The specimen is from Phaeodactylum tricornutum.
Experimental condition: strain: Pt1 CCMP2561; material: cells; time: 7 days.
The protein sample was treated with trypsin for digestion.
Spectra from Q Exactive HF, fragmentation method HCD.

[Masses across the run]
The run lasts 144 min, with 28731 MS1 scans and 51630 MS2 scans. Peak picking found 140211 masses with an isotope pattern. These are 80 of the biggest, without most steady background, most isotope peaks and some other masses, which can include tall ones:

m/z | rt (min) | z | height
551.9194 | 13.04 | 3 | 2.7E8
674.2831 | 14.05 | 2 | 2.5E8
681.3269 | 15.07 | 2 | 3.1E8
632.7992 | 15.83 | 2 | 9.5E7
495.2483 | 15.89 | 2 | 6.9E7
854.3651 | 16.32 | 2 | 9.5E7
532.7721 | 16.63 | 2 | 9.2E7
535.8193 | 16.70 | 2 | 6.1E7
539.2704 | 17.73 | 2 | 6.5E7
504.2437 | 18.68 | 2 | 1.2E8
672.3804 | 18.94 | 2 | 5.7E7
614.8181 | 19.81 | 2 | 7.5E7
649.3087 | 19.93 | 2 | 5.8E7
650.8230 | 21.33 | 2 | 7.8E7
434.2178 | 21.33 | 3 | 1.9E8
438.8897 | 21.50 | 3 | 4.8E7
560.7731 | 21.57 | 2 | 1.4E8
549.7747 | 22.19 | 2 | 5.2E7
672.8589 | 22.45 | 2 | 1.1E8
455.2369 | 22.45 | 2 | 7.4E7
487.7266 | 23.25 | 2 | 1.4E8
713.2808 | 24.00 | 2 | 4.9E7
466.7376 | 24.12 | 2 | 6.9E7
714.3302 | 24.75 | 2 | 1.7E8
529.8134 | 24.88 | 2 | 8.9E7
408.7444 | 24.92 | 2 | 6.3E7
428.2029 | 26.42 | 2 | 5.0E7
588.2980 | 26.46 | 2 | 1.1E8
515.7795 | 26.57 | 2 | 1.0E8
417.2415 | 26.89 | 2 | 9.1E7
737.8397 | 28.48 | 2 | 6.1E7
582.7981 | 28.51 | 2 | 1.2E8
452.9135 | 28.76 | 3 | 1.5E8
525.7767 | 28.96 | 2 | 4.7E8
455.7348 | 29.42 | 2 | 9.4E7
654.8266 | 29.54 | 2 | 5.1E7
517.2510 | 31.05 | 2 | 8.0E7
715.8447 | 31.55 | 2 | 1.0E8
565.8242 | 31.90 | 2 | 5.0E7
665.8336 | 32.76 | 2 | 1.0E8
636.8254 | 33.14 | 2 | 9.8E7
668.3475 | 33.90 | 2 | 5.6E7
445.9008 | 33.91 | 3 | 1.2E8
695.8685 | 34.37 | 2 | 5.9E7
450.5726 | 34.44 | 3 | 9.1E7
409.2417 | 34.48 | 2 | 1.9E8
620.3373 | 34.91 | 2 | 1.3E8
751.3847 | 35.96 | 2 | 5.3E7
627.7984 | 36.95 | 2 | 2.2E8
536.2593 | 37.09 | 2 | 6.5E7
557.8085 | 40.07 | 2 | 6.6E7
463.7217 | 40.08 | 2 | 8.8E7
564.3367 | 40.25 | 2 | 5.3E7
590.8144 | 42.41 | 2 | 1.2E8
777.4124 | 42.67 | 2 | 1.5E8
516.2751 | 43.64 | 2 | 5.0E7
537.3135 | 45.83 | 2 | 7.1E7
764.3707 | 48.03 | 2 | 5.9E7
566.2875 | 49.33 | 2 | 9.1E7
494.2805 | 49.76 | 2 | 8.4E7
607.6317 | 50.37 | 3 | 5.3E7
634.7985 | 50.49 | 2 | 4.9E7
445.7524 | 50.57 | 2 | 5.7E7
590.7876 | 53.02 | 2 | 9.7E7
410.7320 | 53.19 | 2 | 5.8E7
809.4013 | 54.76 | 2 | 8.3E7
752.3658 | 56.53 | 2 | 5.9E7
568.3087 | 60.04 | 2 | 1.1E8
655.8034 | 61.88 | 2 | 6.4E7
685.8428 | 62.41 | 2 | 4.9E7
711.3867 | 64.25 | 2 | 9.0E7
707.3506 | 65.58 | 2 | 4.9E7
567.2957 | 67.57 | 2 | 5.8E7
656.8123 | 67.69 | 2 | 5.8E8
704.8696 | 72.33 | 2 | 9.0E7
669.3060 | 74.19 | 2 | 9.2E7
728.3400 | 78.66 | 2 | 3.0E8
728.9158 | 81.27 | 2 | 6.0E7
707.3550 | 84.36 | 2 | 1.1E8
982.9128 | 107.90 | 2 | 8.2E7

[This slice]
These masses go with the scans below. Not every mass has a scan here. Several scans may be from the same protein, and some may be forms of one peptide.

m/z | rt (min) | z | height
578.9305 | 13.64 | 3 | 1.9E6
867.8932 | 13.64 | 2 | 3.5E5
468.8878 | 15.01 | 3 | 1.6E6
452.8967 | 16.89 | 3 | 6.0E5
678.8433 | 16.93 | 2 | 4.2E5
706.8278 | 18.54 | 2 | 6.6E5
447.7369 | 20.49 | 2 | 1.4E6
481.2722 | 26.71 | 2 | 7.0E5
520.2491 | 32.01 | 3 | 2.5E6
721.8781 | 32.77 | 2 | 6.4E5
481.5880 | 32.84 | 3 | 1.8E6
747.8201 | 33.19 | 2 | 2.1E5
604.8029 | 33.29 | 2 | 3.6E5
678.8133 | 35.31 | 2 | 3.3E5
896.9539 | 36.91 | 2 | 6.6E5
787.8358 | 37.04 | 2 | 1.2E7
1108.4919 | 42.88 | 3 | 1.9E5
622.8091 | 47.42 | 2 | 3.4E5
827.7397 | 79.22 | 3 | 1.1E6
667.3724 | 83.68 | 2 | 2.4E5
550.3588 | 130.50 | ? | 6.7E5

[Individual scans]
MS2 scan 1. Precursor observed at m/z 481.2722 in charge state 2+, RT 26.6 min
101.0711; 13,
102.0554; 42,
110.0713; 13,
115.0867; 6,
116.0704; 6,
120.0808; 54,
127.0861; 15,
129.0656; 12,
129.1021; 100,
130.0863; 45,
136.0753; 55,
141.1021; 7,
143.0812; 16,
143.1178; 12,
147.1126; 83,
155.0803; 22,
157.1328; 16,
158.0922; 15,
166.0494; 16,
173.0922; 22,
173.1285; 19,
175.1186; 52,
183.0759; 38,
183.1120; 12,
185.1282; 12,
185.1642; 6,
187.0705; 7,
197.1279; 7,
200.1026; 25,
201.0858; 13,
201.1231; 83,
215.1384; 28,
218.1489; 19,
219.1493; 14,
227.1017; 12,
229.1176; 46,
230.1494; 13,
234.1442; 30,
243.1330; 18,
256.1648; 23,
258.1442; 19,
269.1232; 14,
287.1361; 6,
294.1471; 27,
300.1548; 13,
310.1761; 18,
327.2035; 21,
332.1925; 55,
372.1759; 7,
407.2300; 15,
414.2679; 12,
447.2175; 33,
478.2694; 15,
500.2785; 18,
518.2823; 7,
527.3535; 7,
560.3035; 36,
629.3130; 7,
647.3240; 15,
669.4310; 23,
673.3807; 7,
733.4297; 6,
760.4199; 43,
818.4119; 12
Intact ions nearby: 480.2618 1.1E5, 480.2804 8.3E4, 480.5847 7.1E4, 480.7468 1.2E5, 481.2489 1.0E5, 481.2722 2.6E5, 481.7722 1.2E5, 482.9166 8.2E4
Leading candidate: VEAALAIM[Oxidation]K [probable]
Source protein: DUF6824 domain-containing protein (PHATRDRAFT_47283, B7G3V0)
Identified fragments:
101.0711; 13 unknown,
102.0554; 42 imm. E,
110.0713; 13 unknown,
115.0867; 6 unknown,
116.0704; 6 unknown,
120.0808; 54 unknown,
127.0861; 15 unknown,
129.0656; 12 unknown,
129.1021; 100 y1-H2O+,
130.0863; 45 y1-NH3+,
136.0753; 55 unknown,
141.1021; 7 unknown,
143.0812; 16 unknown,
143.1178; 12 unknown,
147.1126; 83 y1+,
155.0803; 22 unknown,
157.1328; 16 unknown,
158.0922; 15 unknown,
166.0494; 16 unknown,
173.0922; 22 unknown,
173.1285; 19 unknown,
175.1186; 52 unknown,
183.0759; 38 unknown,
183.1120; 12 unknown,
185.1282; 12 unknown,
185.1642; 6 unknown,
187.0705; 7 unknown,
197.1279; 7 unknown,
200.1026; 25 unknown,
201.0858; 13 unknown,
201.1231; 83 a2+,
215.1384; 28 unknown,
218.1489; 19 unknown,
219.1493; 14 unknown,
227.1017; 12 unknown,
229.1176; 46 b2+,
230.1494; 13 y2-CH4SO+,
234.1442; 30 unknown,
243.1330; 18 unknown,
256.1648; 23 int AAL,
258.1442; 19 unknown,
269.1232; 14 unknown,
287.1361; 6 unknown,
294.1471; 27 y2+,
300.1548; 13 b3+,
310.1761; 18 unknown,
327.2035; 21 int AALA,
332.1925; 55 unknown,
372.1759; 7 unknown,
407.2300; 15 y3+,
414.2679; 12 y4-CH4SO+,
447.2175; 33 unknown,
478.2694; 15 y4+,
500.2785; 18 unknown,
518.2823; 7 unknown,
527.3535; 7 y5-CH4SO+,
560.3035; 36 unknown,
629.3130; 7 unknown,
647.3240; 15 unknown,
669.4310; 23 y7-CH4SO+,
673.3807; 7 unknown,
733.4297; 6 y7+,
760.4199; 43 unknown,
818.4119; 12 unknown

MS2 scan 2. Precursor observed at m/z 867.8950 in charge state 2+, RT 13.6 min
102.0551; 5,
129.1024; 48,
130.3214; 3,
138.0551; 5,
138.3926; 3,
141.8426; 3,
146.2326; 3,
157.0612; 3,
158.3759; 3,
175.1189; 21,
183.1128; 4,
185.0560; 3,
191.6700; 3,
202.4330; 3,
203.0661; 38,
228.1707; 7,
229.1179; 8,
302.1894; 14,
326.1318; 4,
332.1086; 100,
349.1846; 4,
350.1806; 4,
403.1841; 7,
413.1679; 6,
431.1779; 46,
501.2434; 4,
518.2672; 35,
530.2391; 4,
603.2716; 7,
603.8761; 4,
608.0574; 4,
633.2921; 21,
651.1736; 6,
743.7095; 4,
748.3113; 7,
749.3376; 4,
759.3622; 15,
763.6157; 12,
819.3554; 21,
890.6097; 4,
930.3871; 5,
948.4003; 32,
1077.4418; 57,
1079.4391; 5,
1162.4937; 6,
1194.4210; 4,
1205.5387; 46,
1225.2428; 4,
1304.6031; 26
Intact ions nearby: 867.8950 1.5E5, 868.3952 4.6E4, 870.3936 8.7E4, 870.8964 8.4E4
Leading candidate: SDEVVKEEADDNTQR [confident]
Source protein: DUF6824 domain-containing protein (PHATRDRAFT_47283, B7G3V0)
Identified fragments:
102.0551; 5 imm. E,
129.1024; 48 unknown,
130.3214; 3 unknown,
138.0551; 5 unknown,
138.3926; 3 unknown,
141.8426; 3 unknown,
146.2326; 3 unknown,
157.0612; 3 unknown,
158.3759; 3 unknown,
175.1189; 21 y1+,
183.1128; 4 unknown,
185.0560; 3 b2-H2O+,
191.6700; 3 unknown,
202.4330; 3 unknown,
203.0661; 38 b2+,
228.1707; 7 int VK,
229.1179; 8 int EV,
302.1894; 14 unknown,
326.1318; 4 unknown,
332.1086; 100 b3+,
349.1846; 4 unknown,
350.1806; 4 unknown,
403.1841; 7 a4+,
413.1679; 6 b4-H2O+,
431.1779; 46 b4+,
501.2434; 4 y4-NH3+,
518.2672; 35 y4+,
530.2391; 4 b5+,
603.2716; 7 y10++,
603.8761; 4 unknown,
608.0574; 4 unknown,
633.2921; 21 y5+,
651.1736; 6 unknown,
743.7095; 4 unknown,
748.3113; 7 unknown,
749.3376; 4 unknown,
759.3622; 15 unknown,
763.6157; 12 unknown,
819.3554; 21 y7+,
890.6097; 4 unknown,
930.3871; 5 y8-H2O+,
948.4003; 32 y8+,
1077.4418; 57 y9+,
1079.4391; 5 unknown,
1162.4937; 6 unknown,
1194.4210; 4 unknown,
1205.5387; 46 y10+,
1225.2428; 4 unknown,
1304.6031; 26 y11+

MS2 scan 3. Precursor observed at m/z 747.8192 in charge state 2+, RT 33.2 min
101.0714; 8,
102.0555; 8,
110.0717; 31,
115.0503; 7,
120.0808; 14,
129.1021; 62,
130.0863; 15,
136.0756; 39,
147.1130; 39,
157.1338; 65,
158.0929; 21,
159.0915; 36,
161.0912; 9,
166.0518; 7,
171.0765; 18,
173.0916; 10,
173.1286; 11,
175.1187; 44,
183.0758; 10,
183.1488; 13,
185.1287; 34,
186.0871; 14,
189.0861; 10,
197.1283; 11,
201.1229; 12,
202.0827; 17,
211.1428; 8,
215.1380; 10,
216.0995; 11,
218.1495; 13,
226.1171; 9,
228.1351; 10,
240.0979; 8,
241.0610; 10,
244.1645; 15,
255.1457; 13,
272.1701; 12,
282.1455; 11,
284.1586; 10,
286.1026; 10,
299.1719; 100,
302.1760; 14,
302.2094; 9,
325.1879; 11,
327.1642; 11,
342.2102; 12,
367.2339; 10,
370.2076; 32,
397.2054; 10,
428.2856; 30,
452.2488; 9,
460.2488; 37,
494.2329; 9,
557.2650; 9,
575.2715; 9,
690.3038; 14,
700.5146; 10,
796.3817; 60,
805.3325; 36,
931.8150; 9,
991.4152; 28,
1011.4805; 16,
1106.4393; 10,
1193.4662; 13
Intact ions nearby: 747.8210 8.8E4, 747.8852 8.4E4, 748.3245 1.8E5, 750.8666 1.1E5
Leading candidate: LSTSDWDDDSTPR [confident]
Source protein: GAE domain-containing protein (PHATR_13511, B5Y3G8)
Identified fragments:
101.0714; 8 unknown,
102.0555; 8 unknown,
110.0717; 31 unknown,
115.0503; 7 unknown,
120.0808; 14 unknown,
129.1021; 62 unknown,
130.0863; 15 unknown,
136.0756; 39 unknown,
147.1130; 39 unknown,
157.1338; 65 unknown,
158.0929; 21 y1-NH3+,
159.0915; 36 imm. W,
161.0912; 9 unknown,
166.0518; 7 unknown,
171.0765; 18 unknown,
173.0916; 10 unknown,
173.1286; 11 a2+,
175.1187; 44 y1+,
183.0758; 10 unknown,
183.1488; 13 unknown,
185.1287; 34 unknown,
186.0871; 14 unknown,
189.0861; 10 unknown,
197.1283; 11 unknown,
201.1229; 12 b2+,
202.0827; 17 unknown,
211.1428; 8 unknown,
215.1380; 10 unknown,
216.0995; 11 unknown,
218.1495; 13 unknown,
226.1171; 9 unknown,
228.1351; 10 unknown,
240.0979; 8 unknown,
241.0610; 10 unknown,
244.1645; 15 unknown,
255.1457; 13 y2-NH3+,
272.1701; 12 y2+,
282.1455; 11 unknown,
284.1586; 10 b3-H2O+,
286.1026; 10 unknown,
299.1719; 100 unknown,
302.1760; 14 unknown,
302.2094; 9 unknown,
325.1879; 11 unknown,
327.1642; 11 unknown,
342.2102; 12 unknown,
367.2339; 10 unknown,
370.2076; 32 unknown,
397.2054; 10 unknown,
428.2856; 30 unknown,
452.2488; 9 unknown,
460.2488; 37 y4+,
494.2329; 9 unknown,
557.2650; 9 y5-H2O+,
575.2715; 9 y5+,
690.3038; 14 b6+,
700.5146; 10 unknown,
796.3817; 60 unknown,
805.3325; 36 b7+,
931.8150; 9 unknown,
991.4152; 28 y8+,
1011.4805; 16 unknown,
1106.4393; 10 y9+,
1193.4662; 13 y10+

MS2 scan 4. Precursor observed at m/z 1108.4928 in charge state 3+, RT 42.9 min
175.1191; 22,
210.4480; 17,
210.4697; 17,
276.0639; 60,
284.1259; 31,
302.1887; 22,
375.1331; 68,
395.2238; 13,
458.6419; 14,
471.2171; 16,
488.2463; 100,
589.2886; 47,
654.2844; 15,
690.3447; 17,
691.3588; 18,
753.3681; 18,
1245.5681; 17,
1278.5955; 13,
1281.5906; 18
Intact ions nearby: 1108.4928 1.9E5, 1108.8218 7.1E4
Leading candidate: DC[Carbamidomethyl]VLTTVTTGDTEDSTTSSASTSNTTTTPTDR [possible]
Source protein: DUF6824 domain-containing protein (PHATRDRAFT_47283, B7G3V0), if the peptide is right
Identified fragments:
175.1191; 22 y1+,
210.4480; 17 unknown,
210.4697; 17 unknown,
276.0639; 60 b2+,
284.1259; 31 unknown,
302.1887; 22 unknown,
375.1331; 68 b3+,
395.2238; 13 unknown,
458.6419; 14 unknown,
471.2171; 16 y4-NH3+,
488.2463; 100 y4+,
589.2886; 47 y5+,
654.2844; 15 unknown,
690.3447; 17 y6+,
691.3588; 18 unknown,
753.3681; 18 unknown,
1245.5681; 17 unknown,
1278.5955; 13 unknown,
1281.5906; 18 y12+

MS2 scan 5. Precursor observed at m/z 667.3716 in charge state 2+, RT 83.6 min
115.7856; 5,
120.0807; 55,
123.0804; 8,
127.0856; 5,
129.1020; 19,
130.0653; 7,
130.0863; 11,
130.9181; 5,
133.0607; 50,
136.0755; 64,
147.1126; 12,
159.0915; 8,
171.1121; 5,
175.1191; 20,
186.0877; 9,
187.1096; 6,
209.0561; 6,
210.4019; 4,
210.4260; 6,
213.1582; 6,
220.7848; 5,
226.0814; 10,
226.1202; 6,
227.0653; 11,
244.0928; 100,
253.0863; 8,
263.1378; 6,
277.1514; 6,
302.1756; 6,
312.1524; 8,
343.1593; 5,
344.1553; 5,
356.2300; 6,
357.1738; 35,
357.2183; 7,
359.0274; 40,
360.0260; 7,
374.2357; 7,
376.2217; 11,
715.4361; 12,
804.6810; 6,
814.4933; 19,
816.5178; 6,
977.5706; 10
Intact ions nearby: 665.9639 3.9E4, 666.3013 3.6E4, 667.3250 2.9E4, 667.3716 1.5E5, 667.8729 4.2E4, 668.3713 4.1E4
Leading candidate: DQLYVILDQVK [confident]
Source protein: Fe2OG dioxygenase domain-containing protein (PTTT1_LOCUS6569, A0A8J9T685)
Identified fragments:
115.7856; 5 unknown,
120.0807; 55 unknown,
123.0804; 8 unknown,
127.0856; 5 unknown,
129.1020; 19 y1-H2O+,
130.0653; 7 unknown,
130.0863; 11 y1-NH3+,
130.9181; 5 unknown,
133.0607; 50 unknown,
136.0755; 64 imm. Y,
147.1126; 12 y1+,
159.0915; 8 unknown,
171.1121; 5 unknown,
175.1191; 20 unknown,
186.0877; 9 unknown,
187.1096; 6 unknown,
209.0561; 6 unknown,
210.4019; 4 unknown,
210.4260; 6 unknown,
213.1582; 6 int VI,
220.7848; 5 unknown,
226.0814; 10 b2-H2O+,
226.1202; 6 unknown,
227.0653; 11 b2-NH3+,
244.0928; 100 b2+,
253.0863; 8 unknown,
263.1378; 6 int YV,
277.1514; 6 unknown,
302.1756; 6 unknown,
312.1524; 8 unknown,
343.1593; 5 int DQV,
344.1553; 5 unknown,
356.2300; 6 y3-H2O+,
357.1738; 35 b3+,
357.2183; 7 y3-NH3+,
359.0274; 40 unknown,
360.0260; 7 unknown,
374.2357; 7 y3+,
376.2217; 11 int LYV,
715.4361; 12 y6+,
804.6810; 6 unknown,
814.4933; 19 y7+,
816.5178; 6 unknown,
977.5706; 10 y8+

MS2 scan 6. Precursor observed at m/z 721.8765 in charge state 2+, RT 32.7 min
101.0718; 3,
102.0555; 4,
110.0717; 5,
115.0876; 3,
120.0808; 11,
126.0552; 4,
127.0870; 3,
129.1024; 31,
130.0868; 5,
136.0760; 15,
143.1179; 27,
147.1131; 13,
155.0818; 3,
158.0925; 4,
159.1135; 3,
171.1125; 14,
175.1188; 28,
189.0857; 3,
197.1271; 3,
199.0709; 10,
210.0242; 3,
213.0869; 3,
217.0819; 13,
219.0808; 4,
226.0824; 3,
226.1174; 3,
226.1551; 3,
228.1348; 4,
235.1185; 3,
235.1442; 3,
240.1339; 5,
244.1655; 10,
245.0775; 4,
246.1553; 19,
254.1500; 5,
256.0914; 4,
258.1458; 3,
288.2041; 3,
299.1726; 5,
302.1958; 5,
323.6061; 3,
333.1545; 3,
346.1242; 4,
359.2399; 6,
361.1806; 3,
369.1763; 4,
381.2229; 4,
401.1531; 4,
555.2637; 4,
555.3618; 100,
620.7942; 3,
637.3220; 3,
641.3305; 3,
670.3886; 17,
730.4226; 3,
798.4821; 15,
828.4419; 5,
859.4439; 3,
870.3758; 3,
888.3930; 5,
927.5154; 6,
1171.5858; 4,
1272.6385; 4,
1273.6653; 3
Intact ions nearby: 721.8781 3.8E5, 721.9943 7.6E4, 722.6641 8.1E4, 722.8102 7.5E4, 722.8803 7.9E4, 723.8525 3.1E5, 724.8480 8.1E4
Leading candidate: GLTDEEKDPVALR [confident]
Source protein: Urea transporter (PHATRDRAFT_20424, B7FZW5)
Identified fragments:
101.0718; 3 unknown,
102.0555; 4 imm. E,
110.0717; 5 unknown,
115.0876; 3 unknown,
120.0808; 11 unknown,
126.0552; 4 unknown,
127.0870; 3 unknown,
129.1024; 31 unknown,
130.0868; 5 unknown,
136.0760; 15 unknown,
143.1179; 27 a2+,
147.1131; 13 unknown,
155.0818; 3 unknown,
158.0925; 4 y1-NH3+,
159.1135; 3 unknown,
171.1125; 14 b2+,
175.1188; 28 y1+,
189.0857; 3 int TD-CO,
197.1271; 3 int PV,
199.0709; 10 int TD-H2O,
210.0242; 3 unknown,
213.0869; 3 int DP,
217.0819; 13 int TD,
219.0808; 4 unknown,
226.0824; 3 unknown,
226.1174; 3 unknown,
226.1551; 3 unknown,
228.1348; 4 unknown,
235.1185; 3 unknown,
235.1442; 3 unknown,
240.1339; 5 int EK-H2O,
244.1655; 10 a3+,
245.0775; 4 int DE,
246.1553; 19 unknown,
254.1500; 5 b3-H2O+,
256.0914; 4 unknown,
258.1458; 3 int EK,
288.2041; 3 y2+,
299.1726; 5 unknown,
302.1958; 5 unknown,
323.6061; 3 unknown,
333.1545; 3 unknown,
346.1242; 4 int TDE,
359.2399; 6 y3+,
361.1806; 3 unknown,
369.1763; 4 b4-H2O+,
381.2229; 4 unknown,
401.1531; 4 unknown,
555.2637; 4 unknown,
555.3618; 100 y5+,
620.7942; 3 unknown,
637.3220; 3 unknown,
641.3305; 3 unknown,
670.3886; 17 y6+,
730.4226; 3 unknown,
798.4821; 15 y7+,
828.4419; 5 unknown,
859.4439; 3 unknown,
870.3758; 3 b8-H2O+,
888.3930; 5 b8+,
927.5154; 6 y8+,
1171.5858; 4 y10+,
1272.6385; 4 y11+,
1273.6653; 3 unknown

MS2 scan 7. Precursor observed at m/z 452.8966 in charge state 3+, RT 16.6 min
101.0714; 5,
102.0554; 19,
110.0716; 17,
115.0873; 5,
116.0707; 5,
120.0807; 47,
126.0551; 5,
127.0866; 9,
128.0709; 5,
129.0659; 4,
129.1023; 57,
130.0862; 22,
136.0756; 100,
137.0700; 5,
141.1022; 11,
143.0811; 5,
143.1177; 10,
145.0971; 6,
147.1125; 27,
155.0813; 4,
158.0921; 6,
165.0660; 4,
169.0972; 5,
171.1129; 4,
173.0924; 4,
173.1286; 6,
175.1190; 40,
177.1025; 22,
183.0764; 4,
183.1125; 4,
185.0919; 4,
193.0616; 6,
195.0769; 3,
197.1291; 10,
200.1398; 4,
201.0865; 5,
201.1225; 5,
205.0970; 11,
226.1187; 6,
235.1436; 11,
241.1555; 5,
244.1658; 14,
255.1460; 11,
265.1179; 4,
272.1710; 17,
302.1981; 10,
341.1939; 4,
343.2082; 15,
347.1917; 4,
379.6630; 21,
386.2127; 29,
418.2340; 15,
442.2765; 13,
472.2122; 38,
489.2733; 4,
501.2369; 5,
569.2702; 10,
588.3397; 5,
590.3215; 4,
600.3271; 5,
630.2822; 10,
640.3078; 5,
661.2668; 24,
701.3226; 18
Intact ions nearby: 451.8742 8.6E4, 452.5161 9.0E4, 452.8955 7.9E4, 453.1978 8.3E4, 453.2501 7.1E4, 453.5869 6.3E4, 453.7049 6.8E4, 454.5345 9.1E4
Leading candidate: RAEDPAEAVAAEK [confident]
Source protein: Urea transporter (PHATRDRAFT_20424, B7FZW5)
Identified fragments:
101.0714; 5 unknown,
102.0554; 19 imm. E,
110.0716; 17 unknown,
115.0873; 5 unknown,
116.0707; 5 unknown,
120.0807; 47 unknown,
126.0551; 5 unknown,
127.0866; 9 unknown,
128.0709; 5 unknown,
129.0659; 4 unknown,
129.1023; 57 y1-H2O+,
130.0862; 22 y1-NH3+,
136.0756; 100 unknown,
137.0700; 5 unknown,
141.1022; 11 unknown,
143.0811; 5 unknown,
143.1177; 10 unknown,
145.0971; 6 unknown,
147.1125; 27 y1+,
155.0813; 4 unknown,
158.0921; 6 unknown,
165.0660; 4 unknown,
169.0972; 5 unknown,
171.1129; 4 unknown,
173.0924; 4 unknown,
173.1286; 6 unknown,
175.1190; 40 unknown,
177.1025; 22 unknown,
183.0764; 4 unknown,
183.1125; 4 unknown,
185.0919; 4 unknown,
193.0616; 6 unknown,
195.0769; 3 unknown,
197.1291; 10 unknown,
200.1398; 4 unknown,
201.0865; 5 unknown,
201.1225; 5 unknown,
205.0970; 11 unknown,
226.1187; 6 unknown,
235.1436; 11 unknown,
241.1555; 5 unknown,
244.1658; 14 unknown,
255.1460; 11 unknown,
265.1179; 4 unknown,
272.1710; 17 unknown,
302.1981; 10 unknown,
341.1939; 4 unknown,
343.2082; 15 unknown,
347.1917; 4 y3+,
379.6630; 21 unknown,
386.2127; 29 unknown,
418.2340; 15 y4+,
442.2765; 13 unknown,
472.2122; 38 b4+,
489.2733; 4 unknown,
501.2369; 5 unknown,
569.2702; 10 b5+,
588.3397; 5 y6+,
590.3215; 4 unknown,
600.3271; 5 unknown,
630.2822; 10 unknown,
640.3078; 5 b6+,
661.2668; 24 unknown,
701.3226; 18 unknown

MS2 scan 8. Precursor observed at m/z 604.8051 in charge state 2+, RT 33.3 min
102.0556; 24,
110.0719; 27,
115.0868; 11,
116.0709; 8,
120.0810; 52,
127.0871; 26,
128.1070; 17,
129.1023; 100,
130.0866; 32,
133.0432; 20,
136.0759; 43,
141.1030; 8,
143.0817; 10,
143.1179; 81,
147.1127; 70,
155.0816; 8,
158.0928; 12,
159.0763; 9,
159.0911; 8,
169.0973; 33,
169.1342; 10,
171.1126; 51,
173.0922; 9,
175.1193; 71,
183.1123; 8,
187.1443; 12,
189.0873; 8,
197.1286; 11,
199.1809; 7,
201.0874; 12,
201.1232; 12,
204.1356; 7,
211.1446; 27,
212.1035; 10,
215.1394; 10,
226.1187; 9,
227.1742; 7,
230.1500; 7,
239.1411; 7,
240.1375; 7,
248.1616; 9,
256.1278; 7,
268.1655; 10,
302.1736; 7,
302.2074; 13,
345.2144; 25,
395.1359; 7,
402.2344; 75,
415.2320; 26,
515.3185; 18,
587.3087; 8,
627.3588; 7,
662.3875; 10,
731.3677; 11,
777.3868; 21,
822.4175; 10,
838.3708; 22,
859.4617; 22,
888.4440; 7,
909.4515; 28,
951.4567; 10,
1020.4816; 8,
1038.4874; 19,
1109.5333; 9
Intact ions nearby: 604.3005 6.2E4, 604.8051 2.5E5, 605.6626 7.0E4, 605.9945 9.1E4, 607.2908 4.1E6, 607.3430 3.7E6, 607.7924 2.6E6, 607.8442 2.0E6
Leading candidate: VAESC[Carbamidomethyl]FLGPTK [confident]
Source protein: Fe2OG dioxygenase domain-containing protein (PTTT1_LOCUS6569, A0A8J9T685)
Identified fragments:
102.0556; 24 imm. E,
110.0719; 27 unknown,
115.0868; 11 unknown,
116.0709; 8 unknown,
120.0810; 52 imm. F,
127.0871; 26 unknown,
128.1070; 17 unknown,
129.1023; 100 y1-H2O+,
130.0866; 32 y1-NH3+,
133.0432; 20 imm. C(cam),
136.0759; 43 unknown,
141.1030; 8 unknown,
143.0817; 10 unknown,
143.1179; 81 a2+,
147.1127; 70 y1+,
155.0816; 8 unknown,
158.0928; 12 unknown,
159.0763; 9 unknown,
159.0911; 8 unknown,
169.0973; 33 unknown,
169.1342; 10 unknown,
171.1126; 51 b2+,
173.0922; 9 unknown,
175.1193; 71 unknown,
183.1123; 8 unknown,
187.1443; 12 unknown,
189.0873; 8 unknown,
197.1286; 11 unknown,
199.1809; 7 unknown,
201.0874; 12 unknown,
201.1232; 12 unknown,
204.1356; 7 unknown,
211.1446; 27 unknown,
212.1035; 10 unknown,
215.1394; 10 unknown,
226.1187; 9 unknown,
227.1742; 7 unknown,
230.1500; 7 y2-H2O+,
239.1411; 7 unknown,
240.1375; 7 unknown,
248.1616; 9 y2+,
256.1278; 7 int GPT,
268.1655; 10 int LGP,
302.1736; 7 unknown,
302.2074; 13 unknown,
345.2144; 25 y3+,
395.1359; 7 int SC[Carbamidomethyl]F,
402.2344; 75 y4+,
415.2320; 26 int FLGP,
515.3185; 18 y5+,
587.3087; 8 unknown,
627.3588; 7 unknown,
662.3875; 10 y6+,
731.3677; 11 unknown,
777.3868; 21 unknown,
822.4175; 10 y7+,
838.3708; 22 unknown,
859.4617; 22 unknown,
888.4440; 7 unknown,
909.4515; 28 y8+,
951.4567; 10 unknown,
1020.4816; 8 y9-H2O+,
1038.4874; 19 y9+,
1109.5333; 9 y10+

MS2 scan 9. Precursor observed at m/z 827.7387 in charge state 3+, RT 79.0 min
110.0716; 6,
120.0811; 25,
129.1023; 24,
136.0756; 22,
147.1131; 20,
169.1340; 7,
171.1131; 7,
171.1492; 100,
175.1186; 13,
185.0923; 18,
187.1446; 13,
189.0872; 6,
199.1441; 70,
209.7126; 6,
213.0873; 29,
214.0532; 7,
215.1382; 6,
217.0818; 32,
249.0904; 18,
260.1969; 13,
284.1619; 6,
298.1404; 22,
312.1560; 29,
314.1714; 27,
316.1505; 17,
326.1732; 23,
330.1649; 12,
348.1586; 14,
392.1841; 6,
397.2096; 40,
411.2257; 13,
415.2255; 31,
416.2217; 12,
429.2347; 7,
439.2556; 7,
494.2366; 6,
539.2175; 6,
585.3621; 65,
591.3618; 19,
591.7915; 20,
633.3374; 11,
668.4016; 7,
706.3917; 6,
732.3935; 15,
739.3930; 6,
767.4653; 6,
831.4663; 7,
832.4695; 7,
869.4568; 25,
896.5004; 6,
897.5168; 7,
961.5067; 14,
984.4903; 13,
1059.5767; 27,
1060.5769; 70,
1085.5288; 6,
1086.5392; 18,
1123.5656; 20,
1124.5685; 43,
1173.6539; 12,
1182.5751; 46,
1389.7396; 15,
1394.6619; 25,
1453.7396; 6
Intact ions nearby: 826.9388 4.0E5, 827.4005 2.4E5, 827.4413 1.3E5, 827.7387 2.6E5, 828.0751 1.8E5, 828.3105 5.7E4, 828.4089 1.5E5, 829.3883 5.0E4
Leading candidate: TM[Oxidation]VKPSTEPVPDPTDYDVLFGR with an M+1 precursor [confident]
Source protein: DUF6824 domain-containing protein (PHATRDRAFT_47283, B7G3V0)
Identified fragments:
110.0716; 6 unknown,
120.0811; 25 imm. F,
129.1023; 24 unknown,
136.0756; 22 imm. Y,
147.1131; 20 unknown,
169.1340; 7 unknown,
171.1131; 7 unknown,
171.1492; 100 unknown,
175.1186; 13 y1+,
185.0923; 18 b2-CH4SO+,
187.1446; 13 unknown,
189.0872; 6 unknown,
199.1441; 70 unknown,
209.7126; 6 unknown,
213.0873; 29 unknown,
214.0532; 7 unknown,
215.1382; 6 unknown,
217.0818; 32 unknown,
249.0904; 18 b2+,
260.1969; 13 unknown,
284.1619; 6 b3-CH4SO+,
298.1404; 22 unknown,
312.1560; 29 int VPD,
314.1714; 27 unknown,
316.1505; 17 unknown,
326.1732; 23 int EPV,
330.1649; 12 unknown,
348.1586; 14 b3+,
392.1841; 6 unknown,
397.2096; 40 unknown,
411.2257; 13 unknown,
415.2255; 31 unknown,
416.2217; 12 unknown,
429.2347; 7 unknown,
439.2556; 7 unknown,
494.2366; 6 b9++,
539.2175; 6 unknown,
585.3621; 65 unknown,
591.3618; 19 y5+,
591.7915; 20 y10++,
633.3374; 11 unknown,
668.4016; 7 unknown,
706.3917; 6 y6+,
732.3935; 15 unknown,
739.3930; 6 unknown,
767.4653; 6 unknown,
831.4663; 7 unknown,
832.4695; 7 unknown,
869.4568; 25 y7+,
896.5004; 6 unknown,
897.5168; 7 unknown,
961.5067; 14 unknown,
984.4903; 13 y8+,
1059.5767; 27 unknown,
1060.5769; 70 unknown,
1085.5288; 6 y9+,
1086.5392; 18 b10+,
1123.5656; 20 unknown,
1124.5685; 43 unknown,
1173.6539; 12 unknown,
1182.5751; 46 y10+,
1389.7396; 15 unknown,
1394.6619; 25 y12+,
1453.7396; 6 unknown

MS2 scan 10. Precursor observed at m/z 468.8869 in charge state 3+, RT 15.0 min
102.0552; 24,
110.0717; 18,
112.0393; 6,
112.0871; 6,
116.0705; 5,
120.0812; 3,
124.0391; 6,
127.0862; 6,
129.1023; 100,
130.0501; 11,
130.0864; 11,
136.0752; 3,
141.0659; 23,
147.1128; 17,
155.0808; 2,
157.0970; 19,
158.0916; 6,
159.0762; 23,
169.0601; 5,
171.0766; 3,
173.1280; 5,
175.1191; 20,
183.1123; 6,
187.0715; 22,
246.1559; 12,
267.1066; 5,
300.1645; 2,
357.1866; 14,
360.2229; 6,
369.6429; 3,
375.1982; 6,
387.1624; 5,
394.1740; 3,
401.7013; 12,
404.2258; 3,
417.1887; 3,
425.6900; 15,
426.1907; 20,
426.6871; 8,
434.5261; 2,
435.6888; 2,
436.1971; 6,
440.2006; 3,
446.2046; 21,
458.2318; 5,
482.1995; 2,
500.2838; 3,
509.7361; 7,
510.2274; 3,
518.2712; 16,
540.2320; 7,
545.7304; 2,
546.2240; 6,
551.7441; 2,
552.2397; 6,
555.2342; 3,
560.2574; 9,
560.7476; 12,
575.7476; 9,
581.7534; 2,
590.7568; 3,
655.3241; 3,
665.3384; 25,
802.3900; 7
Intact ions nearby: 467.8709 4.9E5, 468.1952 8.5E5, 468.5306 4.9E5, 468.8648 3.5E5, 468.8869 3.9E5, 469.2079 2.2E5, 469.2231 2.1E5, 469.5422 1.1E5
Leading candidate: GEVTSEHFNTAGR [confident]
Source protein: Urea transporter (PHATRDRAFT_20424, B7FZW5)
Identified fragments:
102.0552; 24 imm. E,
110.0717; 18 imm. H,
112.0393; 6 unknown,
112.0871; 6 imm. R-NH3,
116.0705; 5 unknown,
120.0812; 3 imm. F,
124.0391; 6 unknown,
127.0862; 6 unknown,
129.1023; 100 unknown,
130.0501; 11 unknown,
130.0864; 11 unknown,
136.0752; 3 unknown,
141.0659; 23 unknown,
147.1128; 17 unknown,
155.0808; 2 unknown,
157.0970; 19 unknown,
158.0916; 6 y1-NH3+,
159.0762; 23 a2+,
169.0601; 5 b2-H2O+,
171.0766; 3 unknown,
173.1280; 5 unknown,
175.1191; 20 y1+,
183.1123; 6 unknown,
187.0715; 22 b2+,
246.1559; 12 unknown,
267.1066; 5 unknown,
300.1645; 2 unknown,
357.1866; 14 unknown,
360.2229; 6 unknown,
369.6429; 3 unknown,
375.1982; 6 unknown,
387.1624; 5 unknown,
394.1740; 3 unknown,
401.7013; 12 y7++,
404.2258; 3 y4+,
417.1887; 3 unknown,
425.6900; 15 unknown,
426.1907; 20 unknown,
426.6871; 8 unknown,
434.5261; 2 unknown,
435.6888; 2 unknown,
436.1971; 6 unknown,
440.2006; 3 unknown,
446.2046; 21 unknown,
458.2318; 5 unknown,
482.1995; 2 unknown,
500.2838; 3 unknown,
509.7361; 7 y9++,
510.2274; 3 unknown,
518.2712; 16 y5+,
540.2320; 7 unknown,
545.7304; 2 unknown,
546.2240; 6 unknown,
551.7441; 2 b10++,
552.2397; 6 unknown,
555.2342; 3 unknown,
560.2574; 9 y10++,
560.7476; 12 unknown,
575.7476; 9 unknown,
581.7534; 2 unknown,
590.7568; 3 unknown,
655.3241; 3 unknown,
665.3384; 25 y6+,
802.3900; 7 y7+

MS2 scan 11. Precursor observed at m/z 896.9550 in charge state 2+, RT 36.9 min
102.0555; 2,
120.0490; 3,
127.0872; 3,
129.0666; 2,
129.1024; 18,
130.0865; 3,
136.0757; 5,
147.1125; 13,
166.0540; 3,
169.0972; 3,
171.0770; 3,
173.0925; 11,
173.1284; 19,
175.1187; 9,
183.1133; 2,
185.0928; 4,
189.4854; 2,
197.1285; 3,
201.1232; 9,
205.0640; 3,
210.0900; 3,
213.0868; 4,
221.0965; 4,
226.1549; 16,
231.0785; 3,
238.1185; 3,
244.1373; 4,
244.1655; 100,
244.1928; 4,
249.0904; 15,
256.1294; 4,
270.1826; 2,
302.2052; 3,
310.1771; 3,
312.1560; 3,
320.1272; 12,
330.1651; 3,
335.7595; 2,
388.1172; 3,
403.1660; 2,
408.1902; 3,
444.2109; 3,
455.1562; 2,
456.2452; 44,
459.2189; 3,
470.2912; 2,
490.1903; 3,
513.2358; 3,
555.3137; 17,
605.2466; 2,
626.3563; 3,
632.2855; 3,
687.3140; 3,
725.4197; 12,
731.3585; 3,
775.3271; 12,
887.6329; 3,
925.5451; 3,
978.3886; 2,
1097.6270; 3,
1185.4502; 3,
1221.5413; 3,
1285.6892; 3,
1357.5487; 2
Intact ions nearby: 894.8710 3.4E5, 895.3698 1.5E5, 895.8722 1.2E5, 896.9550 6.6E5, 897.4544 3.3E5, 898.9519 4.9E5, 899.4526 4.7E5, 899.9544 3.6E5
Leading candidate: TAM[Oxidation]TSSTTATVGIVPDPK [confident]
Source protein: DUF6824 domain-containing protein (PHATRDRAFT_47283, B7G3V0)
Identified fragments:
102.0555; 2 unknown,
120.0490; 3 unknown,
127.0872; 3 unknown,
129.0666; 2 unknown,
129.1024; 18 y1-H2O+,
130.0865; 3 y1-NH3+,
136.0757; 5 unknown,
147.1125; 13 y1+,
166.0540; 3 unknown,
169.0972; 3 unknown,
171.0770; 3 unknown,
173.0925; 11 b2+,
173.1284; 19 int TV-CO,
175.1187; 9 unknown,
183.1133; 2 int TV-H2O,
185.0928; 4 int PD-CO,
189.4854; 2 unknown,
197.1285; 3 int VP,
201.1232; 9 int TV,
205.0640; 3 unknown,
210.0900; 3 unknown,
213.0868; 4 int PD,
221.0965; 4 int M[Oxidation]T-CO,
226.1549; 16 y2-H2O+,
231.0785; 3 int M[Oxidation]T-H2O,
238.1185; 3 unknown,
244.1373; 4 unknown,
244.1655; 100 y2+,
244.1928; 4 unknown,
249.0904; 15 int M[Oxidation]T,
256.1294; 4 b3-CH4SO+,
270.1826; 2 int VGI,
302.2052; 3 unknown,
310.1771; 3 unknown,
312.1560; 3 int VPD,
320.1272; 12 b3+,
330.1651; 3 unknown,
335.7595; 2 unknown,
388.1172; 3 unknown,
403.1660; 2 b4-H2O+,
408.1902; 3 unknown,
444.2109; 3 b5-CH4SO+,
455.1562; 2 unknown,
456.2452; 44 y4+,
459.2189; 3 unknown,
470.2912; 2 unknown,
490.1903; 3 unknown,
513.2358; 3 unknown,
555.3137; 17 y5+,
605.2466; 2 unknown,
626.3563; 3 unknown,
632.2855; 3 b7-CH4SO+,
687.3140; 3 unknown,
725.4197; 12 y7+,
731.3585; 3 unknown,
775.3271; 12 unknown,
887.6329; 3 unknown,
925.5451; 3 unknown,
978.3886; 2 unknown,
1097.6270; 3 y11+,
1185.4502; 3 unknown,
1221.5413; 3 unknown,
1285.6892; 3 y13+,
1357.5487; 2 unknown

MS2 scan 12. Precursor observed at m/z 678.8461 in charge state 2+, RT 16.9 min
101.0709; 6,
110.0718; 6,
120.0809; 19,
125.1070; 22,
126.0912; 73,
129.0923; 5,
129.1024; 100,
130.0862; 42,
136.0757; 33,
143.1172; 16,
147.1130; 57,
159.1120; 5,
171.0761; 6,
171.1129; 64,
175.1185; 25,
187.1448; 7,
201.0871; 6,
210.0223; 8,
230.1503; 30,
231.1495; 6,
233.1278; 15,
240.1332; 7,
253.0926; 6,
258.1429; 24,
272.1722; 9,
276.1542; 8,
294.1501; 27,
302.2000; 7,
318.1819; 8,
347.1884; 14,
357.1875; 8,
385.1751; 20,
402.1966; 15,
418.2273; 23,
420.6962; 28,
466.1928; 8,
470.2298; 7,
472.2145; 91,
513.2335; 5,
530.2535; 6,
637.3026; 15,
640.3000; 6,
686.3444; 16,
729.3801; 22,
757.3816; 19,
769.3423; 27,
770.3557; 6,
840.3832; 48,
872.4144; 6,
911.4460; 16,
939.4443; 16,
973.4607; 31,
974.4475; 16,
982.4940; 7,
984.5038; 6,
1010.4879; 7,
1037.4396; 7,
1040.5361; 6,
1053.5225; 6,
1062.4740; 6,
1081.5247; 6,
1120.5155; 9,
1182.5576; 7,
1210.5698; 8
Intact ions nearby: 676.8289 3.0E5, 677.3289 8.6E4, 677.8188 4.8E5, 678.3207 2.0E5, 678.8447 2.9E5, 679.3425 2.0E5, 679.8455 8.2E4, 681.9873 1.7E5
The same neutral mass as scan 7, at another charge and at about the same time. The peaks in common include scan 7's b4+, b6+, y1+, y3+ and y4+.
Leading candidate: RAEDPAEAVAAEK [probable]
Source protein: Urea transporter (PHATRDRAFT_20424, B7FZW5)
Identified fragments:
101.0709; 6 unknown,
110.0718; 6 unknown,
120.0809; 19 unknown,
125.1070; 22 unknown,
126.0912; 73 unknown,
129.0923; 5 unknown,
129.1024; 100 y1-H2O+,
130.0862; 42 y1-NH3+,
136.0757; 33 unknown,
143.1172; 16 unknown,
147.1130; 57 y1+,
159.1120; 5 unknown,
171.0761; 6 unknown,
171.1129; 64 unknown,
175.1185; 25 unknown,
187.1448; 7 unknown,
201.0871; 6 unknown,
210.0223; 8 unknown,
230.1503; 30 unknown,
231.1495; 6 unknown,
233.1278; 15 unknown,
240.1332; 7 unknown,
253.0926; 6 unknown,
258.1429; 24 y2-H2O+,
272.1722; 9 unknown,
276.1542; 8 y2+,
294.1501; 27 unknown,
302.2000; 7 unknown,
318.1819; 8 unknown,
347.1884; 14 y3+,
357.1875; 8 b3+,
385.1751; 20 b7++,
402.1966; 15 unknown,
418.2273; 23 y4+,
420.6962; 28 b8++,
466.1928; 8 unknown,
470.2298; 7 b9++,
472.2145; 91 b4+,
513.2335; 5 unknown,
530.2535; 6 unknown,
637.3026; 15 unknown,
640.3000; 6 b6+,
686.3444; 16 unknown,
729.3801; 22 unknown,
757.3816; 19 unknown,
769.3423; 27 b7+,
770.3557; 6 unknown,
840.3832; 48 b8+,
872.4144; 6 unknown,
911.4460; 16 unknown,
939.4443; 16 b9+,
973.4607; 31 unknown,
974.4475; 16 unknown,
982.4940; 7 y10-H2O+,
984.5038; 6 unknown,
1010.4879; 7 b10+,
1037.4396; 7 unknown,
1040.5361; 6 unknown,
1053.5225; 6 unknown,
1062.4740; 6 unknown,
1081.5247; 6 b11+,
1120.5155; 9 unknown,
1182.5576; 7 y12-H2O+,
1210.5698; 8 b12+

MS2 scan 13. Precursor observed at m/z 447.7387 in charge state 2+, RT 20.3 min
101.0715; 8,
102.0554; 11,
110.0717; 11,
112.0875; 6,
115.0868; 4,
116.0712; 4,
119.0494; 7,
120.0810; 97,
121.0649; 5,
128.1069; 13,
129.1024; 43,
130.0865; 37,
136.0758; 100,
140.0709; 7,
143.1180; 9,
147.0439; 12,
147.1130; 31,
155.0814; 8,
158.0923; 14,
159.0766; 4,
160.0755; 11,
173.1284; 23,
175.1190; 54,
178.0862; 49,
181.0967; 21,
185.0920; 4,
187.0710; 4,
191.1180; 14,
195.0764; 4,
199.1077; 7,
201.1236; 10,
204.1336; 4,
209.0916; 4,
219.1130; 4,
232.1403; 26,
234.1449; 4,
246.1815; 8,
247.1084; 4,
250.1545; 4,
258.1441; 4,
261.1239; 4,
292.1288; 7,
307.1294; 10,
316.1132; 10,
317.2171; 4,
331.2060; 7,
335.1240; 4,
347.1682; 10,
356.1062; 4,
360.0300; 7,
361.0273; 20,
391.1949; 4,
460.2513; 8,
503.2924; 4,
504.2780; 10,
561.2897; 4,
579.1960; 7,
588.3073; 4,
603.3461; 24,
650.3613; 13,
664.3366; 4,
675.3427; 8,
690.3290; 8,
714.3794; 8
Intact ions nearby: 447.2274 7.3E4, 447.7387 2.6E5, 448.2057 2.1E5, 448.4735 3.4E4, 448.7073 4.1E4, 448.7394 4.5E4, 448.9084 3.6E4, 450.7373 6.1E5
Leading candidate: YQVLSER [probable]
Source protein: DUF6824 domain-containing protein (PHATRDRAFT_47283, B7G3V0)
Identified fragments:
101.0715; 8 imm. Q,
102.0554; 11 imm. E,
110.0717; 11 unknown,
112.0875; 6 imm. R-NH3,
115.0868; 4 unknown,
116.0712; 4 unknown,
119.0494; 7 unknown,
120.0810; 97 unknown,
121.0649; 5 unknown,
128.1069; 13 unknown,
129.1024; 43 unknown,
130.0865; 37 unknown,
136.0758; 100 imm. Y,
140.0709; 7 unknown,
143.1180; 9 unknown,
147.0439; 12 unknown,
147.1130; 31 unknown,
155.0814; 8 unknown,
158.0923; 14 y1-NH3+,
159.0766; 4 unknown,
160.0755; 11 unknown,
173.1284; 23 unknown,
175.1190; 54 y1+,
178.0862; 49 unknown,
181.0967; 21 unknown,
185.0920; 4 unknown,
187.0710; 4 unknown,
191.1180; 14 unknown,
195.0764; 4 unknown,
199.1077; 7 unknown,
201.1236; 10 unknown,
204.1336; 4 unknown,
209.0916; 4 unknown,
219.1130; 4 unknown,
232.1403; 26 unknown,
234.1449; 4 unknown,
246.1815; 8 unknown,
247.1084; 4 unknown,
250.1545; 4 unknown,
258.1441; 4 unknown,
261.1239; 4 unknown,
292.1288; 7 b2+,
307.1294; 10 unknown,
316.1132; 10 unknown,
317.2171; 4 unknown,
331.2060; 7 unknown,
335.1240; 4 unknown,
347.1682; 10 unknown,
356.1062; 4 unknown,
360.0300; 7 unknown,
361.0273; 20 unknown,
391.1949; 4 b3+,
460.2513; 8 unknown,
503.2924; 4 unknown,
504.2780; 10 b4+,
561.2897; 4 unknown,
579.1960; 7 unknown,
588.3073; 4 unknown,
603.3461; 24 y5+,
650.3613; 13 unknown,
664.3366; 4 unknown,
675.3427; 8 unknown,
690.3290; 8 unknown,
714.3794; 8 y6-NH3+

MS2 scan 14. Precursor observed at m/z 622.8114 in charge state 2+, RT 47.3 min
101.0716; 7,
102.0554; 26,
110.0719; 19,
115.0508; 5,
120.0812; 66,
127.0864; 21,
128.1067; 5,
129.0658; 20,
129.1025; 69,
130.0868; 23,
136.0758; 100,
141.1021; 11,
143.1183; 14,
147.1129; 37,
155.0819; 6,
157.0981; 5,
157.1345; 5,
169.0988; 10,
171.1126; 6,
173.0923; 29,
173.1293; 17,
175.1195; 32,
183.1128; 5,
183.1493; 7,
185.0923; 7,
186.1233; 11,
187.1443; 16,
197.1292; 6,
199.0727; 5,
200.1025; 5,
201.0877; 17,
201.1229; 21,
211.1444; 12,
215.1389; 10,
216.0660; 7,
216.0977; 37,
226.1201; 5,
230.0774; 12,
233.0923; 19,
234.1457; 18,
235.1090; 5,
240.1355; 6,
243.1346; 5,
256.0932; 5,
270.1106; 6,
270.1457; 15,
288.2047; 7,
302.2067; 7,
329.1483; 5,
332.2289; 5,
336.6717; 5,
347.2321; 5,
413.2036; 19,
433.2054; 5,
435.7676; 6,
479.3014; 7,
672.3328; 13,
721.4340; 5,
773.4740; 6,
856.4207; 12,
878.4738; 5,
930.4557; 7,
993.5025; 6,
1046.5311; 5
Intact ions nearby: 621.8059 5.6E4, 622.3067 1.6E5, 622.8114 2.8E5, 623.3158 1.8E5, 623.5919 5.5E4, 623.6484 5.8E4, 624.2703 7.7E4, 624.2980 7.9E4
Leading candidate: TNVDSAYFLSK [confident]
Source protein: Ketoreductase domain-containing protein (PHATRDRAFT_21608, B7G3B6)
Identified fragments:
101.0716; 7 unknown,
102.0554; 26 unknown,
110.0719; 19 unknown,
115.0508; 5 unknown,
120.0812; 66 imm. F,
127.0864; 21 unknown,
128.1067; 5 unknown,
129.0658; 20 unknown,
129.1025; 69 y1-H2O+,
130.0868; 23 y1-NH3+,
136.0758; 100 imm. Y,
141.1021; 11 unknown,
143.1183; 14 unknown,
147.1129; 37 y1+,
155.0819; 6 unknown,
157.0981; 5 unknown,
157.1345; 5 unknown,
169.0988; 10 unknown,
171.1126; 6 unknown,
173.0923; 29 unknown,
173.1293; 17 unknown,
175.1195; 32 unknown,
183.1128; 5 unknown,
183.1493; 7 unknown,
185.0923; 7 unknown,
186.1233; 11 unknown,
187.1443; 16 unknown,
197.1292; 6 unknown,
199.0727; 5 b2-NH3+,
200.1025; 5 unknown,
201.0877; 17 unknown,
201.1229; 21 unknown,
211.1444; 12 unknown,
215.1389; 10 unknown,
216.0660; 7 unknown,
216.0977; 37 b2+,
226.1201; 5 unknown,
230.0774; 12 unknown,
233.0923; 19 unknown,
234.1457; 18 y2+,
235.1090; 5 unknown,
240.1355; 6 unknown,
243.1346; 5 unknown,
256.0932; 5 unknown,
270.1106; 6 unknown,
270.1457; 15 unknown,
288.2047; 7 unknown,
302.2067; 7 unknown,
329.1483; 5 int NVD,
332.2289; 5 unknown,
336.6717; 5 unknown,
347.2321; 5 y3+,
413.2036; 19 unknown,
433.2054; 5 unknown,
435.7676; 6 unknown,
479.3014; 7 unknown,
672.3328; 13 unknown,
721.4340; 5 unknown,
773.4740; 6 unknown,
856.4207; 12 unknown,
878.4738; 5 unknown,
930.4557; 7 y8+,
993.5025; 6 unknown,
1046.5311; 5 unknown

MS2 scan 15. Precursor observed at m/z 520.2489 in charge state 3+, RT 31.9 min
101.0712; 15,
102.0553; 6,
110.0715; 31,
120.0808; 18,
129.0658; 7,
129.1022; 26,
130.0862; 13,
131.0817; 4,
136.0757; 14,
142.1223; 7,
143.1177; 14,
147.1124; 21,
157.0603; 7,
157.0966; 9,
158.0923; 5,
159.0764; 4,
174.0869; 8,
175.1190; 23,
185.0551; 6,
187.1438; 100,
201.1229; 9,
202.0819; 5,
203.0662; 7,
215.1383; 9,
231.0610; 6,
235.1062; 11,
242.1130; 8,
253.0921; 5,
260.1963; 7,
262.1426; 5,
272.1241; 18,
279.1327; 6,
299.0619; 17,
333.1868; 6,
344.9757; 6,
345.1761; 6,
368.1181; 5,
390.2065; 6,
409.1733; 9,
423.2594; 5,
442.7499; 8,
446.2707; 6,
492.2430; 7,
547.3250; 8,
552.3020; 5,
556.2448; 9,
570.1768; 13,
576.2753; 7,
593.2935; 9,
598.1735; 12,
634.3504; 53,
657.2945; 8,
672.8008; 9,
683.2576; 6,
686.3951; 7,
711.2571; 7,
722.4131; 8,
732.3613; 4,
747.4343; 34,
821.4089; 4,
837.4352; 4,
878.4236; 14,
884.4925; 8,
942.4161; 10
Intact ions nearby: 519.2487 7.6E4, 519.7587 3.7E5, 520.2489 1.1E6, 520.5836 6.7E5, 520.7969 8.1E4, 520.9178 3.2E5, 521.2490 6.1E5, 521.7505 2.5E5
Leading candidate: TLDDDDHLSTLASR [confident]
Source protein: DUF6824 domain-containing protein (PHATRDRAFT_47283, B7G3V0)
Identified fragments:
101.0712; 15 unknown,
102.0553; 6 unknown,
110.0715; 31 imm. H,
120.0808; 18 unknown,
129.0658; 7 unknown,
129.1022; 26 unknown,
130.0862; 13 unknown,
131.0817; 4 unknown,
136.0757; 14 unknown,
142.1223; 7 unknown,
143.1177; 14 unknown,
147.1124; 21 unknown,
157.0603; 7 unknown,
157.0966; 9 unknown,
158.0923; 5 y1-NH3+,
159.0764; 4 unknown,
174.0869; 8 unknown,
175.1190; 23 y1+,
185.0551; 6 unknown,
187.1438; 100 a2+,
201.1229; 9 unknown,
202.0819; 5 unknown,
203.0662; 7 unknown,
215.1383; 9 b2+,
231.0610; 6 unknown,
235.1062; 11 unknown,
242.1130; 8 unknown,
253.0921; 5 unknown,
260.1963; 7 unknown,
262.1426; 5 unknown,
272.1241; 18 unknown,
279.1327; 6 unknown,
299.0619; 17 unknown,
333.1868; 6 y3+,
344.9757; 6 unknown,
345.1761; 6 unknown,
368.1181; 5 int DDH,
390.2065; 6 unknown,
409.1733; 9 unknown,
423.2594; 5 unknown,
442.7499; 8 y8++,
446.2707; 6 y4+,
492.2430; 7 unknown,
547.3250; 8 unknown,
552.3020; 5 unknown,
556.2448; 9 unknown,
570.1768; 13 unknown,
576.2753; 7 unknown,
593.2935; 9 unknown,
598.1735; 12 unknown,
634.3504; 53 y6+,
657.2945; 8 unknown,
672.8008; 9 y12++,
683.2576; 6 unknown,
686.3951; 7 unknown,
711.2571; 7 unknown,
722.4131; 8 unknown,
732.3613; 4 unknown,
747.4343; 34 y7+,
821.4089; 4 unknown,
837.4352; 4 unknown,
878.4236; 14 unknown,
884.4925; 8 y8+,
942.4161; 10 unknown

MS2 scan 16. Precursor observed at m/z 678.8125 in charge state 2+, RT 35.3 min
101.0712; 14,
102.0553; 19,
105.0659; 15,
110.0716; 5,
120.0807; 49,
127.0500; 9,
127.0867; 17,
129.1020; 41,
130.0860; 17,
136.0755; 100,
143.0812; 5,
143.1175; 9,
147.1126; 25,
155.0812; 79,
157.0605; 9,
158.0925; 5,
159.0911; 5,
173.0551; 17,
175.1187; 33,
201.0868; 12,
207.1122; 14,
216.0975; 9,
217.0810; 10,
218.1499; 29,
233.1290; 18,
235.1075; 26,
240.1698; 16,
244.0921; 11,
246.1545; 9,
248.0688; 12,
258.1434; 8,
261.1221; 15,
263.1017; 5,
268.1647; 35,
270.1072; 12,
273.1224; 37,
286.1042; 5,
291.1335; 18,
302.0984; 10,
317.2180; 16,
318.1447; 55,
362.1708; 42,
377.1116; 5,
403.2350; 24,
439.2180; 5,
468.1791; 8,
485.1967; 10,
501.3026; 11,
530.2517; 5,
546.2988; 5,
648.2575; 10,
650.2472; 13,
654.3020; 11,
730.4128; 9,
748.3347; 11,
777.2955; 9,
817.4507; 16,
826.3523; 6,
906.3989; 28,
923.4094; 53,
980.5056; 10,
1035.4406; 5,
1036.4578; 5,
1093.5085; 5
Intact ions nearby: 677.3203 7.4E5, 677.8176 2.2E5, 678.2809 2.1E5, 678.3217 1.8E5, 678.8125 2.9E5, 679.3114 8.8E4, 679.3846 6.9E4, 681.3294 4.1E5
Leading candidate: SC[Carbamidomethyl]EYSALVNASR [confident]
Source protein: GAE domain-containing protein (PHATR_13511, B5Y3G8)
Identified fragments:
101.0712; 14 unknown,
102.0553; 19 imm. E,
105.0659; 15 unknown,
110.0716; 5 unknown,
120.0807; 49 unknown,
127.0500; 9 unknown,
127.0867; 17 unknown,
129.1020; 41 unknown,
130.0860; 17 unknown,
136.0755; 100 imm. Y,
143.0812; 5 unknown,
143.1175; 9 unknown,
147.1126; 25 unknown,
155.0812; 79 unknown,
157.0605; 9 unknown,
158.0925; 5 y1-NH3+,
159.0911; 5 unknown,
173.0551; 17 unknown,
175.1187; 33 y1+,
201.0868; 12 unknown,
207.1122; 14 unknown,
216.0975; 9 unknown,
217.0810; 10 unknown,
218.1499; 29 unknown,
233.1290; 18 unknown,
235.1075; 26 unknown,
240.1698; 16 unknown,
244.0921; 11 unknown,
246.1545; 9 unknown,
248.0688; 12 b2+,
258.1434; 8 unknown,
261.1221; 15 unknown,
263.1017; 5 unknown,
268.1647; 35 unknown,
270.1072; 12 unknown,
273.1224; 37 unknown,
286.1042; 5 unknown,
291.1335; 18 unknown,
302.0984; 10 unknown,
317.2180; 16 unknown,
318.1447; 55 unknown,
362.1708; 42 unknown,
377.1116; 5 b3+,
403.2350; 24 unknown,
439.2180; 5 unknown,
468.1791; 8 unknown,
485.1967; 10 unknown,
501.3026; 11 unknown,
530.2517; 5 unknown,
546.2988; 5 y5+,
648.2575; 10 unknown,
650.2472; 13 unknown,
654.3020; 11 unknown,
730.4128; 9 y7+,
748.3347; 11 unknown,
777.2955; 9 unknown,
817.4507; 16 y8+,
826.3523; 6 unknown,
906.3989; 28 unknown,
923.4094; 53 unknown,
980.5056; 10 y9+,
1035.4406; 5 unknown,
1036.4578; 5 unknown,
1093.5085; 5 unknown

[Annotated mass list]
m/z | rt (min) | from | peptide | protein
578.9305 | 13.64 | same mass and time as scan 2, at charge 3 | SDEVVKEEADDNTQR | DUF6824 domain-containing protein (B7G3V0)
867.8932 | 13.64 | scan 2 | SDEVVKEEADDNTQR | DUF6824 domain-containing protein (B7G3V0)
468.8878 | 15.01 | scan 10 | GEVTSEHFNTAGR | Urea transporter (B7FZW5)
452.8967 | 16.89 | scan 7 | RAEDPAEAVAAEK | Urea transporter (B7FZW5)
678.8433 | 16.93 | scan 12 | RAEDPAEAVAAEK | Urea transporter (B7FZW5)
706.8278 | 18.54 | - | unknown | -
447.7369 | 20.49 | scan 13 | YQVLSER | DUF6824 domain-containing protein (B7G3V0)
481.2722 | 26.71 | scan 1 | VEAALAIM[Oxidation]K | DUF6824 domain-containing protein (B7G3V0)
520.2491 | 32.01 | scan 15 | TLDDDDHLSTLASR | DUF6824 domain-containing protein (B7G3V0)
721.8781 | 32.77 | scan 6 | GLTDEEKDPVALR | Urea transporter (B7FZW5)
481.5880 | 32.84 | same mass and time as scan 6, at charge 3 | GLTDEEKDPVALR | Urea transporter (B7FZW5)
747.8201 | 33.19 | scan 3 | LSTSDWDDDSTPR | GAE domain-containing protein (B5Y3G8)
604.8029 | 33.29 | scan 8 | VAESC[Carbamidomethyl]FLGPTK | Fe2OG dioxygenase domain-containing protein (A0A8J9T685)
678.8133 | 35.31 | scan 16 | SC[Carbamidomethyl]EYSALVNASR | GAE domain-containing protein (B5Y3G8)
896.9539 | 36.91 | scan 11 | TAM[Oxidation]TSSTTATVGIVPDPK | DUF6824 domain-containing protein (B7G3V0)
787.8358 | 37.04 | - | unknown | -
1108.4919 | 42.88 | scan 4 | DC[Carbamidomethyl]VLTTVTTGDTEDSTTSSASTSNTTTTPTDR (uncertain) | DUF6824 domain-containing protein (B7G3V0), if the peptide is right
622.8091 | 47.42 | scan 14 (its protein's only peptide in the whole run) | TNVDSAYFLSK | Ketoreductase domain-containing protein (B7G3B6) (rests on one peptide)
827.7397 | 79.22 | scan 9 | TM[Oxidation]VKPSTEPVPDPTDYDVLFGR with an M+1 precursor | DUF6824 domain-containing protein (B7G3V0)
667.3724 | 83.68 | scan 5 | DQLYVILDQVK | Fe2OG dioxygenase domain-containing protein (A0A8J9T685)
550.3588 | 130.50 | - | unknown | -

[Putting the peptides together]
- Scans 1, 2, 9, 11, 13 and 15: 6 peptides of DUF6824 domain-containing protein (PHATRDRAFT_47283, B7G3V0). These scans cover residues 99-112, 151-157, 190-207, 251-259, 342-363 and 700-714 of its 743 residues. Scan 4 may belong here too.
- Scans 3 and 16: 2 peptides of GAE domain-containing protein (PHATR_13511, B5Y3G8). These scans cover residues 617-628 and 681-693 of its 939 residues.
- Scans 5 and 8: 2 peptides of Fe2OG dioxygenase domain-containing protein (PTTT1_LOCUS6569, A0A8J9T685). These scans cover residues 129-139 and 149-159 of its 321 residues.
- Scans 6, 7, 10 and 12: 3 peptides of Urea transporter (PHATRDRAFT_20424, B7FZW5). These scans cover residues 66-78, 577-589 and 673-685 of its 704 residues.